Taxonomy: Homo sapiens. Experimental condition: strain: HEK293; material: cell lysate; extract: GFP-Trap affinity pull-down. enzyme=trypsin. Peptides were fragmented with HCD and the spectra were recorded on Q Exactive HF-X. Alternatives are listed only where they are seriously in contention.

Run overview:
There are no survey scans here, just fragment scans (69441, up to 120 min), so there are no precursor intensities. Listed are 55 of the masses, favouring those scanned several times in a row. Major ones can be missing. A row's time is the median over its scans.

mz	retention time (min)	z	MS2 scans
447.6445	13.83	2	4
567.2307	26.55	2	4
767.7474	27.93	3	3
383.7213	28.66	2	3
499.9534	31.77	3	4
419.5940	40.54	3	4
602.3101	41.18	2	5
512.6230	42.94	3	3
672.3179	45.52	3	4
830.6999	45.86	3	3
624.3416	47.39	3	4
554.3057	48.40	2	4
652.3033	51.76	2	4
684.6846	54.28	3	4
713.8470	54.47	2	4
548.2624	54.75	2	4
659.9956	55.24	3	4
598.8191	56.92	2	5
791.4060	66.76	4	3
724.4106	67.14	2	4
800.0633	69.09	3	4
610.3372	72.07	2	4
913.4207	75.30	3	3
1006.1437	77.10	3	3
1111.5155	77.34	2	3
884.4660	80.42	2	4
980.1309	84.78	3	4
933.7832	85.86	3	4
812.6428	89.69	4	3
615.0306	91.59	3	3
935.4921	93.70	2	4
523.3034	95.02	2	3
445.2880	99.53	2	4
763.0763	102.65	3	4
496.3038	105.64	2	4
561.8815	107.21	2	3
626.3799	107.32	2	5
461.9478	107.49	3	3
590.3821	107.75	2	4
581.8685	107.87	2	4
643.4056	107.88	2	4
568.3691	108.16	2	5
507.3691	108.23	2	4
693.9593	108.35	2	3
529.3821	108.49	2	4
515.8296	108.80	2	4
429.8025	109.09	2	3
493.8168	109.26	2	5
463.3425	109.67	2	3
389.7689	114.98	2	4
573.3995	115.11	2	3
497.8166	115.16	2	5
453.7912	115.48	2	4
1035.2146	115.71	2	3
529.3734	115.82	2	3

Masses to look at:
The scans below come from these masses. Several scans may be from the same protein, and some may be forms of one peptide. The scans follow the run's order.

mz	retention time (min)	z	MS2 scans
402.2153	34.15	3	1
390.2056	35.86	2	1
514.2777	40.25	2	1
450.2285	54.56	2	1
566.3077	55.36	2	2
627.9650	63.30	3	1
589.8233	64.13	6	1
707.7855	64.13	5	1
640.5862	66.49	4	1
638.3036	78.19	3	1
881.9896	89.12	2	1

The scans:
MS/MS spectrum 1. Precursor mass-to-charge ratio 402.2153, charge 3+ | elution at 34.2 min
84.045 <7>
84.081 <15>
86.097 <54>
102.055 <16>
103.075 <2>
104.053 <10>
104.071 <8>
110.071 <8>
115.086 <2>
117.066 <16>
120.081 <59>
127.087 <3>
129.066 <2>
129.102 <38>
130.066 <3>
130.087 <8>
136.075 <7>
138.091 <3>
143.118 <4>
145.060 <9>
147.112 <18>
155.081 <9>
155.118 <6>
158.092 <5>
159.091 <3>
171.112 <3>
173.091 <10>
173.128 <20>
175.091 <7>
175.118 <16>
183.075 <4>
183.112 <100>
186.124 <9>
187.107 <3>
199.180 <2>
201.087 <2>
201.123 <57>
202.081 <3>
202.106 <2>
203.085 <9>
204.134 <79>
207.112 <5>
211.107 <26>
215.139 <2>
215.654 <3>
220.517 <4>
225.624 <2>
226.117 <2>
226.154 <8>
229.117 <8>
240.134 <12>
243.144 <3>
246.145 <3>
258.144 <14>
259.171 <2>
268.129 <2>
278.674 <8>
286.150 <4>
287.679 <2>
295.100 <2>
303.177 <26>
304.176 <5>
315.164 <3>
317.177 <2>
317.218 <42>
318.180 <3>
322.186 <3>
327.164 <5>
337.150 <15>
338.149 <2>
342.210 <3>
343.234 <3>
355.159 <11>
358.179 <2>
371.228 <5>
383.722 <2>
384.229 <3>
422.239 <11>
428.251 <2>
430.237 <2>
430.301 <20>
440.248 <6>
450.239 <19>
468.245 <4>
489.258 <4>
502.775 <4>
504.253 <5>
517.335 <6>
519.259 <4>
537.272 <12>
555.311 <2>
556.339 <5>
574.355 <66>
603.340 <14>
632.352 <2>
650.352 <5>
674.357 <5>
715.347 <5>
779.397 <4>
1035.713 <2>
Identified fragments: y1 175.12; y3 303.18; y4 450.24; y4++ 225.62; y5 537.27; y6 650.35; y7 779.40; y9++ 502.78; b2 201.09; y1-NH3 158.09; y3-NH3 286.15; y5-H2O 519.26; y6-H2O 632.35; y6-NH3++ 317.18; b2-H2O 183.08; a1 102.06; a2 173.09; int(KEL) 371.23; int(PKELS) 555.31; imm E-H2O 84.05; imm K-NH3 84.08; imm L/I 86.10; imm F 120.08
Ranking:
#1 EAPKELSFGAR | 99%
Source protein: Uridine 5'-monophosphate synthase (UMPS, P11172)

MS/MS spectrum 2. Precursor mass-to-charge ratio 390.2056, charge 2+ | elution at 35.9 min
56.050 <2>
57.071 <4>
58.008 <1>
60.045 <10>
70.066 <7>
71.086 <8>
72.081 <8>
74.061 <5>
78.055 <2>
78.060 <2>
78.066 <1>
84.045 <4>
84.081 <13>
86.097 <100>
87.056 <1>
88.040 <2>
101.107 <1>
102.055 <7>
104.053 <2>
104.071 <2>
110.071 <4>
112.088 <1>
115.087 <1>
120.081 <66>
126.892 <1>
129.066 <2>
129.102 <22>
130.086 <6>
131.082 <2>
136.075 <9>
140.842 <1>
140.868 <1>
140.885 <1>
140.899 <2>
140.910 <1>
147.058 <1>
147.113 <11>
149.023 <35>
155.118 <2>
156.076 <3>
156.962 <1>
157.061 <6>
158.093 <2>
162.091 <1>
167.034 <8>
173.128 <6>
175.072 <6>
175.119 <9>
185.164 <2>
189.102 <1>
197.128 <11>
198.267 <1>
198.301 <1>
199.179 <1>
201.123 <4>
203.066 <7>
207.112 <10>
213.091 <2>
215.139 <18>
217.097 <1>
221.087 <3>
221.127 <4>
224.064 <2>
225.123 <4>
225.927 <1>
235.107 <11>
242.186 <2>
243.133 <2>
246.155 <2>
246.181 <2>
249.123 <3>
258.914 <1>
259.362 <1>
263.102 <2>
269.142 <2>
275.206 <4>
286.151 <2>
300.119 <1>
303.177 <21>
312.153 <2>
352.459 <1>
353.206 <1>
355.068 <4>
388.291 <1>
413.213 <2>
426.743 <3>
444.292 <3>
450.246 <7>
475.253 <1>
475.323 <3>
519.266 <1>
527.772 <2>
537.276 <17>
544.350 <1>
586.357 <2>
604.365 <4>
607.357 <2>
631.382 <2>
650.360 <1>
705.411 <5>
Relative to scan 1, this peptide measures about 425.23 Da lighter. The peaks in common include scan 1's y1, y3, y4, y5 and y6.
Identified fragments: y1 175.12; y2 246.16; y3 303.18; y4 450.25; y5 537.28; y5++ 269.14; y6 650.36; b2 243.13; y1-NH3 158.09; y3-NH3 286.15; y5-H2O 519.27; b2-H2O 225.12; b3-H2O 312.15; a1 102.06; a2 215.14; int(GA) 129.07; int(SF-CO) 207.11; int(SF-H2O) 217.10; int(SF) 235.11; imm S 60.05; imm E-H2O 84.05; imm L/I 86.10; imm R-NH3 112.09; imm F 120.08
Ranking:
#1 ELSFGAR | 99%
Source protein: Uridine 5'-monophosphate synthase (UMPS, P11172)
Apparently also in the isolation window: LSDFTESLKK (3+, m/z 389.88): y1 147.11; b2 201.12; y2 275.21; y3 388.29; y4 475.32; y5 604.37; y6 705.41

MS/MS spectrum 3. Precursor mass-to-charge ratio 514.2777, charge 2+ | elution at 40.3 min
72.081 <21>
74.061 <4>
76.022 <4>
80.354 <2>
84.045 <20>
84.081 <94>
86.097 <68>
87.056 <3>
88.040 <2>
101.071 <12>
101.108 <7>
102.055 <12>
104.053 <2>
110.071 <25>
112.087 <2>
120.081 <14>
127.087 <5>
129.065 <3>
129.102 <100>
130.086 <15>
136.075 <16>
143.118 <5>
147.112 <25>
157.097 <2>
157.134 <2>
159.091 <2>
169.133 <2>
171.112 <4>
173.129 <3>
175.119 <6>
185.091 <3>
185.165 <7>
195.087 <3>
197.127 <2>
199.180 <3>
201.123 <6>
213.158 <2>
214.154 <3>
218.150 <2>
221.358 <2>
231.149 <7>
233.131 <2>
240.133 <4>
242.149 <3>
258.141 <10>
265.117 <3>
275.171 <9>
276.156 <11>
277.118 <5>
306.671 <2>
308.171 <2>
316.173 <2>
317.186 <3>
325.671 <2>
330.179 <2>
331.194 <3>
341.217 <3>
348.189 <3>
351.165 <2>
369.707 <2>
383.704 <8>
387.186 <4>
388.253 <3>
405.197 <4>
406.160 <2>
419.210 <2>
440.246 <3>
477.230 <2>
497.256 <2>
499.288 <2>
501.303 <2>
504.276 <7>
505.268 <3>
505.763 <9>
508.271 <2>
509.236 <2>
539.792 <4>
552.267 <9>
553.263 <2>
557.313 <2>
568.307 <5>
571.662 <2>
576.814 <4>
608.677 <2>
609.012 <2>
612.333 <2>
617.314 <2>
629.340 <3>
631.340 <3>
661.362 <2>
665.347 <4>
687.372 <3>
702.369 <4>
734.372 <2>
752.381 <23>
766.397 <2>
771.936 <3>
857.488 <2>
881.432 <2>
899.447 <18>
Identified fragments: y1 147.11; y2 276.16; y3 405.20; y4 552.27; y5 665.35; y6 752.38; y7 899.45; b7 881.43; y1-H2O 129.10; y1-NH3 130.09; y2-H2O 258.14; y3-H2O 387.19; y6-H2O 734.37; a1 101.11; parent-H2O++ 505.27; parent-NH3++ 505.76; int(FSI-H2O) 330.18; int(FSI) 348.19; int(FEE) 406.16; int(SIFE) 477.23; imm E-H2O 84.05; imm K-NH3 84.08; imm L/I 86.10; imm E 102.06; imm F 120.08
Ranking:
#1 KFSIFEEK | 99%
Source protein: RWD domain-containing protein 2B (RWDD2B, P57060)

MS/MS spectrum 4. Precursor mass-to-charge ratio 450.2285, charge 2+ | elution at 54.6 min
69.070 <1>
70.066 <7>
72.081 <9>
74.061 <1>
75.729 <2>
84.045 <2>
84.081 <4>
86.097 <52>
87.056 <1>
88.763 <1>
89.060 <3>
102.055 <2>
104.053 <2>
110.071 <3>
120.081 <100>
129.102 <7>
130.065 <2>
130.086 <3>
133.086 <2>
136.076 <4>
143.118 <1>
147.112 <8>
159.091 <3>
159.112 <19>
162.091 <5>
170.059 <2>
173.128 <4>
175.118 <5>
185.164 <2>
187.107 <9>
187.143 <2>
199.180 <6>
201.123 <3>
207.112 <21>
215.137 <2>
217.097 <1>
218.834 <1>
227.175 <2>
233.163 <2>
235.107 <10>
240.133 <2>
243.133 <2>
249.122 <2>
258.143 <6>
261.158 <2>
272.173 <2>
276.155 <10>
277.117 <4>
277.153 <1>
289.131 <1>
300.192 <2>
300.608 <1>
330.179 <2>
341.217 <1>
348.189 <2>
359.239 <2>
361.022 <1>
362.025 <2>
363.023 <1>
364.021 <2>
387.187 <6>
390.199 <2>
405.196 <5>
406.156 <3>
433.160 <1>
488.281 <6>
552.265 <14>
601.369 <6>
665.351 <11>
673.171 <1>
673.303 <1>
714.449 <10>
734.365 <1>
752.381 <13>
Relative to scan 3, this peptide measures about 128.10 Da lighter. The peaks in common include scan 3's y1, y2, y3, y4, y5 and y6.
Identified fragments: y1 147.11; y2 276.16; y3 405.20; y4 552.27; y5 665.35; y6 752.38; b2 235.11; b3 348.19; y1-H2O 129.10; y1-NH3 130.09; y2-H2O 258.14; y3-H2O 387.19; y6-H2O 734.37; b2-H2O 217.10; b3-H2O 330.18; a2 207.11; int(SI-CO) 173.13; int(SI) 201.12; int(IF-CO) 233.16; int(FE-CO) 249.12; int(IF) 261.16; int(FE) 277.12; int(IFE) 390.20; imm E-H2O 84.05; imm K-NH3 84.08; imm L/I 86.10; imm E 102.06; imm F 120.08
Ranking:
#1 FSIFEEK | 99%
Source protein: RWD domain-containing protein 2B (RWDD2B, P57060)
Apparently also in the isolation window: SVLLEAIR (2+, m/z 450.78): y1 175.12; b2 187.11; b3 300.19; y3 359.24; y4 488.28; y5 601.37; y6 714.45

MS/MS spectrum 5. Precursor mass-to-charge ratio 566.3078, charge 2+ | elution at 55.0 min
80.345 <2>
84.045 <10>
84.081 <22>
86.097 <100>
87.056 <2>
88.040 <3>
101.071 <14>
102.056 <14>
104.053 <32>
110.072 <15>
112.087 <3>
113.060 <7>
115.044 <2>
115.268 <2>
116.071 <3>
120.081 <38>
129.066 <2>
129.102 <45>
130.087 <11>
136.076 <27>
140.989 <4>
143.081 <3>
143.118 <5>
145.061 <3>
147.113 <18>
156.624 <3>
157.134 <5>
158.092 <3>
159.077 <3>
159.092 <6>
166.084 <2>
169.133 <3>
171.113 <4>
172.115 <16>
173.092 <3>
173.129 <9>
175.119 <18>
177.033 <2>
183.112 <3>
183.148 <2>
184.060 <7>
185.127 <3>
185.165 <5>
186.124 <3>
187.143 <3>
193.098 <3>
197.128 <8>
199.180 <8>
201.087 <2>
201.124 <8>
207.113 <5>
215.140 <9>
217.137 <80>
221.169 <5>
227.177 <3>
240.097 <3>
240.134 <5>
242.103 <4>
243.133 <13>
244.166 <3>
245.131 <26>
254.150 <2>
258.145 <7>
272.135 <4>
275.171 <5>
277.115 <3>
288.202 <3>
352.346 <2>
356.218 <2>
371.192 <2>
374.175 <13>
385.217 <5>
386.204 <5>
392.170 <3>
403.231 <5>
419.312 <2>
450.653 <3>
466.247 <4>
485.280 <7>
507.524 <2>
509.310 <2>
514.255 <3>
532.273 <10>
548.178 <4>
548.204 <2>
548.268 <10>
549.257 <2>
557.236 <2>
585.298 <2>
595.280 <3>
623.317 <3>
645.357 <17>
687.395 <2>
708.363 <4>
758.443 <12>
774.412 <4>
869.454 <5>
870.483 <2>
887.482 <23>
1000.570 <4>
Identified fragments: y1 147.11; y2 275.17; y3 403.23; y4 532.27; y5 645.36; y6 758.44; y7 887.48; y8 1000.57; b2 245.13; b3 374.18; y1-H2O 129.10; y1-NH3 130.09; y2-NH3 258.15; y3-H2O 385.22; y3-NH3 386.20; a2 217.14; int(IL-CO) 199.18; int(LE-CO) 215.14; int(IL) 227.18; int(LE) 243.13; int(LEI) 356.22; int(LEQ) 371.19; imm E-H2O 84.05; imm K-NH3 84.08; imm L/I 86.10; imm Q 101.07; imm E 102.06; imm M 104.05
Ranking:
#1 MLEILEQQK | 99%
Source protein: Uridine 5'-monophosphate synthase (UMPS, P11172)

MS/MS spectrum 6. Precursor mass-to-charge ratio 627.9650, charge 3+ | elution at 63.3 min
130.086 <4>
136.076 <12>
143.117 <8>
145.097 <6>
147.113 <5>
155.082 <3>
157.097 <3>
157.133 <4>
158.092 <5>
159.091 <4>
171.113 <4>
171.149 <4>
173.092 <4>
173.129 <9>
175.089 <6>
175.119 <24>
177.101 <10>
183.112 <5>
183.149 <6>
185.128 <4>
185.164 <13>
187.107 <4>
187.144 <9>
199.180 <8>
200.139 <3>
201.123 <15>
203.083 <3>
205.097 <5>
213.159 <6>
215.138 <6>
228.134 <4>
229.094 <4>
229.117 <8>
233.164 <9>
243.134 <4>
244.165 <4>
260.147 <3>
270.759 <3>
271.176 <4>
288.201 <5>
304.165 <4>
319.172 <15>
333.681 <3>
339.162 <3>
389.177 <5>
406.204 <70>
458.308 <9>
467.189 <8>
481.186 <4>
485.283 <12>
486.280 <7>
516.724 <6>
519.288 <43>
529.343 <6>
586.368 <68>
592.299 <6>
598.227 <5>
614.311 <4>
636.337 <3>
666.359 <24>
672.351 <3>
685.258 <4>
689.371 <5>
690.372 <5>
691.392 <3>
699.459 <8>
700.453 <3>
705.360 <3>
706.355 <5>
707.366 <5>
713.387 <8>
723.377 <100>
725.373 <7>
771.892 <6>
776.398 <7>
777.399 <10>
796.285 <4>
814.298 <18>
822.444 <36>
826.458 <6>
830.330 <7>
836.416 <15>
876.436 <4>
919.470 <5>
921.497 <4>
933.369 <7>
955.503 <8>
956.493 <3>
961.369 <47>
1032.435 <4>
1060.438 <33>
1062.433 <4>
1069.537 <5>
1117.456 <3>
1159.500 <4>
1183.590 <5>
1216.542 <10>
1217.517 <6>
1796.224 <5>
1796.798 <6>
Identified fragments: y1 175.12; y3 319.17; y4 406.20; y5 519.29; y5++ 260.15; y6 666.36; y6++ 333.68; y7 723.38; y8 822.44; b2 203.08; b5 598.23; b6 685.26; b7 814.30; b8 961.37; b8++ 481.19; b9 1060.44; b10 1159.50; y1-NH3 158.09; y4-NH3 389.18; y7-H2O 705.36; y7-NH3 706.36; b7-H2O 796.29; a2 175.09; a8 933.37; int(VG) 157.10; int(IS-CO) 173.13; int(GF-CO) 177.10; int(IS-H2O) 183.11; int(IS) 201.12; int(GF) 205.10; int(VGF) 304.17; int(AEEH) 467.19
Ranking:
#1 MAEEHSEFVVGFISGSR | 99%
Source protein: Uridine 5'-monophosphate synthase (UMPS, P11172)

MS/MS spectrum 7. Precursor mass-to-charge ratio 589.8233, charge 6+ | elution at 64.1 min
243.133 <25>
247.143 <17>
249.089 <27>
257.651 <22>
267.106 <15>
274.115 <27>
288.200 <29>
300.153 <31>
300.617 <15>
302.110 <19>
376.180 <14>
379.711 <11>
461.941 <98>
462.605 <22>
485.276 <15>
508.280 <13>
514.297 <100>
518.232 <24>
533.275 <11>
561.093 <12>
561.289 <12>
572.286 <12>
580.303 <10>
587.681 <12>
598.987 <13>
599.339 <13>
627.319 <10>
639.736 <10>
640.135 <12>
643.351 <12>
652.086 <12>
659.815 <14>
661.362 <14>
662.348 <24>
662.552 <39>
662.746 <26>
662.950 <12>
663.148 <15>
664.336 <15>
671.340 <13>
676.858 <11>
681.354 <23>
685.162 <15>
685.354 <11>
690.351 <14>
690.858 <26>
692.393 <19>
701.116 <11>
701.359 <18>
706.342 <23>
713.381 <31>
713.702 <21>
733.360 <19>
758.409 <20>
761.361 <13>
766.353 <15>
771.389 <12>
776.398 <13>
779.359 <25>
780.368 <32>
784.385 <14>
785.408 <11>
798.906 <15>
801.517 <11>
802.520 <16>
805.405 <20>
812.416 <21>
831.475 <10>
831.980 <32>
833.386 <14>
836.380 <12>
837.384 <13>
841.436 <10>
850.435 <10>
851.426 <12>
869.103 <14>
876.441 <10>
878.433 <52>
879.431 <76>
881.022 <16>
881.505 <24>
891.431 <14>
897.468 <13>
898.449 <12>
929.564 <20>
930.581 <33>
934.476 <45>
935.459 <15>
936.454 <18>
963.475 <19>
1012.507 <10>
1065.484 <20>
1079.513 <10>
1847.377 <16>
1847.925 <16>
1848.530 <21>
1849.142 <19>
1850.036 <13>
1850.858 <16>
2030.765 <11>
Identified fragments: y2 288.20; y4 514.30; y4++ 257.65; y5 661.36; y6 758.41; y6++ 379.71; y11++ 692.39; y11+++ 461.94; y18+++ 713.38; y27^6 533.28; b8 930.58; b16++ 897.47; y5-H2O 643.35; y17-NH3++ 1012.51
Ranking:
#1 IIIKEHPVIESHPDNALEDLRLDKPFPELR | 90%
Source protein: NEDD8-activating enzyme E1 regulatory subunit (NAE1, Q13564)

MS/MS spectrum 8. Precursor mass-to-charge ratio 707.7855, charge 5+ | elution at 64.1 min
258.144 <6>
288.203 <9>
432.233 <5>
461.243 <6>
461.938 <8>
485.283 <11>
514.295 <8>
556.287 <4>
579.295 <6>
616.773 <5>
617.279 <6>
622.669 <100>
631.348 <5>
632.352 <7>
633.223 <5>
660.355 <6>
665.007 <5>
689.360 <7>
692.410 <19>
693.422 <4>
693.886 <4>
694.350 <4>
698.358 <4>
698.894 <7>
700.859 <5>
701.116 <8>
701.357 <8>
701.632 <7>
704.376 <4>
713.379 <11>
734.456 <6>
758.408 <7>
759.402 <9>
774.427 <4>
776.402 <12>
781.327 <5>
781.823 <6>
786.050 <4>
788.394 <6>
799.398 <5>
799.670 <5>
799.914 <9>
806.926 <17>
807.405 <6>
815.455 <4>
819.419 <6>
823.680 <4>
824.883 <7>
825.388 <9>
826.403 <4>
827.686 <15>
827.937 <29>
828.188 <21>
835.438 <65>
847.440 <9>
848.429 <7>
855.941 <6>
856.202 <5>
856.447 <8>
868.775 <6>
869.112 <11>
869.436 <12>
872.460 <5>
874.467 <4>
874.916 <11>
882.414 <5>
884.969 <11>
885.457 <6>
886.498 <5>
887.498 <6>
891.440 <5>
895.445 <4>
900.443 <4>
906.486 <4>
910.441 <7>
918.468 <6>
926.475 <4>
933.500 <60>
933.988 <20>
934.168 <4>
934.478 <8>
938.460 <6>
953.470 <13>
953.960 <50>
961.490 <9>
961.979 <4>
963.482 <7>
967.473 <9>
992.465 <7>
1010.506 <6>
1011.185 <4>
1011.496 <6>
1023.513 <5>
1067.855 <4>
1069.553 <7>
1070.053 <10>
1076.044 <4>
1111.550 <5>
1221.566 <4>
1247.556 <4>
Identified fragments: y2 288.20; y4 514.30; y6 758.41; y7 886.50; y11++ 692.41; y11+++ 461.94; y15++ 906.49; y18++ 1070.05; y19+++ 759.40; y20+++ 788.39; y22+++ 869.11; y24+++ 934.48; b6 734.46; b12++ 698.89; b24+++ 926.48; b18-NH3++ 1010.51; parent-NH3^5 704.38
Ranking:
#1 IIIKEHPVIESHPDN(deam)ALEDLRLDKPFPELR | 40%
#2 IIIKEHPVIESHPDNALEDLRLDKPFPELR isolated at M+1 | 25%
Either deamidation, or the instrument picked a heavier isotope.
Source protein: NEDD8-activating enzyme E1 regulatory subunit (NAE1, Q13564), if the peptide is right

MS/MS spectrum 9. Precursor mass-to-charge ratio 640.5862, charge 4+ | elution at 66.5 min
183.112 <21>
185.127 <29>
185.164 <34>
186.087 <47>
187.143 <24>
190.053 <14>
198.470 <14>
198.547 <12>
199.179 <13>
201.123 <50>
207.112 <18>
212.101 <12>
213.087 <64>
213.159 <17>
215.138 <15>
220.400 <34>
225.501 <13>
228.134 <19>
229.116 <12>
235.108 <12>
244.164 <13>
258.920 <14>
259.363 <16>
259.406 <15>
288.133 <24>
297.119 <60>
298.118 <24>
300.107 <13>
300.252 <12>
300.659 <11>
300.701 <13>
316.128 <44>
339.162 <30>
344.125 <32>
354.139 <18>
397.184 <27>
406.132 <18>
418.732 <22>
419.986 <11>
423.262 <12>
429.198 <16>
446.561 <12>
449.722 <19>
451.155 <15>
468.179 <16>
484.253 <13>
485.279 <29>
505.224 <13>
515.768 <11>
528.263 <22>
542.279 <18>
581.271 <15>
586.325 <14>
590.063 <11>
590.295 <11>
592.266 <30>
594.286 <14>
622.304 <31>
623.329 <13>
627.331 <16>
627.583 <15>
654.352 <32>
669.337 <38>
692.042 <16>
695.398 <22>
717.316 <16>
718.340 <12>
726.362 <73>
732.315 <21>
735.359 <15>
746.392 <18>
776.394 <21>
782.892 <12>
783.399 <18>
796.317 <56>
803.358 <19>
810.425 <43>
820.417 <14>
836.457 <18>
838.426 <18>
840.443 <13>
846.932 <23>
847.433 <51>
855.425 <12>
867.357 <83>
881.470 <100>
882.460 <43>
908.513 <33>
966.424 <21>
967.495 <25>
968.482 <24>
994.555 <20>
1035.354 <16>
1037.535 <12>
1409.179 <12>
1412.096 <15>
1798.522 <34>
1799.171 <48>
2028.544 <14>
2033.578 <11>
Identified fragments: y3 423.26; y6 695.40; y7 810.43; y8 881.47; y9 994.56; y12++ 669.34; y12+++ 446.56; y13+++ 484.25; y14++ 776.39; y18+++ 654.35; y19+++ 692.04; b15++ 783.40; b3-H2O 297.12; b4-H2O 354.14; b5-H2O 468.18; b6-H2O 581.27; b19-H2O++ 967.50; int(PDM) 344.13
Ranking:
#1 EGQGNLPVRGTIPDMIADSGKYIK | 90%
Source protein: NEDD8-activating enzyme E1 regulatory subunit (NAE1, Q13564)

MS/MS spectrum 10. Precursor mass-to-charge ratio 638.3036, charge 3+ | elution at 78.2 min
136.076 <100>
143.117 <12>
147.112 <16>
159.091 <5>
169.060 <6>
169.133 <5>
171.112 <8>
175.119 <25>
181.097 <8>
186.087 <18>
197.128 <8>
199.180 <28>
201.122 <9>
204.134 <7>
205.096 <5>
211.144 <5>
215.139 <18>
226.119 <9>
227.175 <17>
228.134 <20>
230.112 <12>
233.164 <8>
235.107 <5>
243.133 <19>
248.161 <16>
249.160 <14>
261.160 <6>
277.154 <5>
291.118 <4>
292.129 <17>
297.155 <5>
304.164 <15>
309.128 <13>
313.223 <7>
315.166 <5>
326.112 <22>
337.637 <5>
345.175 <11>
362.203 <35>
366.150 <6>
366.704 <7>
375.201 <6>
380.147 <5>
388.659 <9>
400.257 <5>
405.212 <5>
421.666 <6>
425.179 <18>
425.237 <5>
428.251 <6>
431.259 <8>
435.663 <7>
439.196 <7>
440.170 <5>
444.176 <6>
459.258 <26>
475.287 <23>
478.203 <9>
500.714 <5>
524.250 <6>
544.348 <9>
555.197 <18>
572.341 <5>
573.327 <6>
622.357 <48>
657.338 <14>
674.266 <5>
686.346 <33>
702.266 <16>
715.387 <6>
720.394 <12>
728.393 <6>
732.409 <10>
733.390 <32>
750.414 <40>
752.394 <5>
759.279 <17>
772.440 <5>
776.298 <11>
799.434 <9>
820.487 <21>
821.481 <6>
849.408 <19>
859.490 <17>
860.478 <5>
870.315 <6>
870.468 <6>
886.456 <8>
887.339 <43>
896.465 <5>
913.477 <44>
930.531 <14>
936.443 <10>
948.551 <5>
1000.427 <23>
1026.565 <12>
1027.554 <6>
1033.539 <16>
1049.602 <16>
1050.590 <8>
Identified fragments: y1 147.11; y2 248.16; y3 362.20; y4 475.29; y5 622.36; y6 750.41; y7 913.48; y8 1026.57; b3 309.13; b4 440.17; b5 555.20; b6 702.27; b7++ 380.15; b8 887.34; b8++ 444.18; b9 1000.43; b9++ 500.71; y3-NH3 345.18; y6-H2O 732.41; y6-NH3 733.39; y6-H2O++ 366.70; b3-H2O 291.12; b8-NH3 870.32; b8-NH3++ 435.66; a6 674.27; int(GQ) 186.09; int(FG) 205.10; int(LN) 228.13; int(FL-CO) 233.16; int(LY-CO) 249.16; int(FL) 261.16; int(LY) 277.15; int(YQ) 292.13; int(FLN) 375.20; int(QLY) 405.21; int(YQF) 439.20; imm Y 136.08
Ranking:
#1 GNHMDFGQLYQFLNTK | 99%
Source protein: RWD domain-containing protein 2B (RWDD2B, P57060)
Apparently also in the isolation window: LLTQYILNLGK (2+, m/z 638.39): y2 204.13; b2 227.18; y4 431.26; y5 544.35; y7 820.49; y8 948.55; y9 1049.60

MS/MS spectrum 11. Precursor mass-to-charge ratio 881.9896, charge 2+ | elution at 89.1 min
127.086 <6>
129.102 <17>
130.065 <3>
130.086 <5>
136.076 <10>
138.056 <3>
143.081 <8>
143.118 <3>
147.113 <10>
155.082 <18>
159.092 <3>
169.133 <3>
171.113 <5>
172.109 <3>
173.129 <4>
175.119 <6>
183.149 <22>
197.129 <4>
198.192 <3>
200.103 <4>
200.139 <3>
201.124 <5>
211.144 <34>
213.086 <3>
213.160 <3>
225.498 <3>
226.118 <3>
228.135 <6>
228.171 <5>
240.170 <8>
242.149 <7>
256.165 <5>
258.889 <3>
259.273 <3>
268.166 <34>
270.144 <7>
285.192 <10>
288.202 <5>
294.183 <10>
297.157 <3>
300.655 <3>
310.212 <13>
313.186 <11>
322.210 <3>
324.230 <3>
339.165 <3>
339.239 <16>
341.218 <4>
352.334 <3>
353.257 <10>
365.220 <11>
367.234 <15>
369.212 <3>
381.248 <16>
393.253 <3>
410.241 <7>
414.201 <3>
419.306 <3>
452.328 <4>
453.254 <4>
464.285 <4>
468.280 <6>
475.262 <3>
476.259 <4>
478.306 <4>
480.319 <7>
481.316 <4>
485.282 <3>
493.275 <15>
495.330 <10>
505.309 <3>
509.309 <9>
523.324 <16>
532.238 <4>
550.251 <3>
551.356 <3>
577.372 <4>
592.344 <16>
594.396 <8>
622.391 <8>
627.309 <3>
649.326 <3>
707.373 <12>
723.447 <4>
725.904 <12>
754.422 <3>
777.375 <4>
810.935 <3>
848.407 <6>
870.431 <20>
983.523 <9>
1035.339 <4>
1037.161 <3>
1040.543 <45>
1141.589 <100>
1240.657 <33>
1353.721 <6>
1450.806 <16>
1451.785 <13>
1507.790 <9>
Identified fragments: y1 147.11; y2 294.18; y3 365.22; y4 493.28; y5 592.34; y6 707.37; y7 870.43; y8 983.52; y9 1040.54; y10 1141.59; y11 1240.66; y12 1353.72; y13 1450.81; y13++ 725.90; y14 1507.79; y14++ 754.42; b2 143.08; b3 256.17; b4 313.19; b5 410.24; b6 523.32; b7 622.39; b8 723.45; y1-H2O 129.10; y1-NH3 130.09; y4-NH3 476.26; b6-H2O 505.31; b15-H2O 1451.79; a3 228.17; a4 285.19; a6 495.33; a7 594.40; int(GP-CO) 127.09; int(LG-CO) 143.12; int(GP) 155.08; int(LG) 171.11; int(QA-CO) 172.11; int(VT-CO) 173.13; int(PL-CO) 183.15; int(QA) 200.10; int(VQ-CO) 200.14; int(VT) 201.12; int(PL) 211.14; int(LV) 213.16; int(VQ) 228.14; int(ALG) 242.15; int(LGP) 268.17; int(PLV) 310.21; int(GPLV) 367.23; int(LGPL) 381.25; int(DVQA) 414.20; int(PLVTG) 468.28; imm Y 136.08
Ranking:
#1 AALGPLVTGLYDVQAFK | 99%
Source protein: Uridine 5'-monophosphate synthase (UMPS, P11172)

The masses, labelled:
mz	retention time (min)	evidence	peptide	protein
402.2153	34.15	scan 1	EAPKELSFGAR	UMPS
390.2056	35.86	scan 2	ELSFGAR	UMPS
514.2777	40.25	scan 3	KFSIFEEK	RWDD2B
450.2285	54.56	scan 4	FSIFEEK	RWDD2B
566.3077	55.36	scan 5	MLEILEQQK	UMPS
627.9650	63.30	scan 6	MAEEHSEFVVGFISGSR	UMPS
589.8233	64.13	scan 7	IIIKEHPVIESHPDNALEDLRLDKPFPELR	NAE1
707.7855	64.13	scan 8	IIIKEHPVIESHPDN(deam)ALEDLRLDKPFPELR (only a guess)	NAE1, if the peptide is right
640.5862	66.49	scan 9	EGQGNLPVRGTIPDMIADSGKYIK	NAE1
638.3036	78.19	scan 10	GNHMDFGQLYQFLNTK	RWDD2B
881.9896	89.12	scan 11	AALGPLVTGLYDVQAFK	UMPS

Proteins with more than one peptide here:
- Scans 1, 2, 5, 6 and 11: 5 peptides of Uridine 5'-monophosphate synthase (UMPS, P11172). These scans cover residues 6-22, 179-187, 220-230 and 389-405 of its 480 residues.
- Scans 3, 4 and 10: 3 peptides of RWD domain-containing protein 2B (RWDD2B, P57060). These scans cover residues 273-280 and 289-304 of its 319 residues.
- Scans 7 and 9: 2 peptides of NEDD8-activating enzyme E1 regulatory subunit (NAE1, Q13564). These scans cover residues 164-193 and 318-341 of its 534 residues. Scan 8 may belong here too.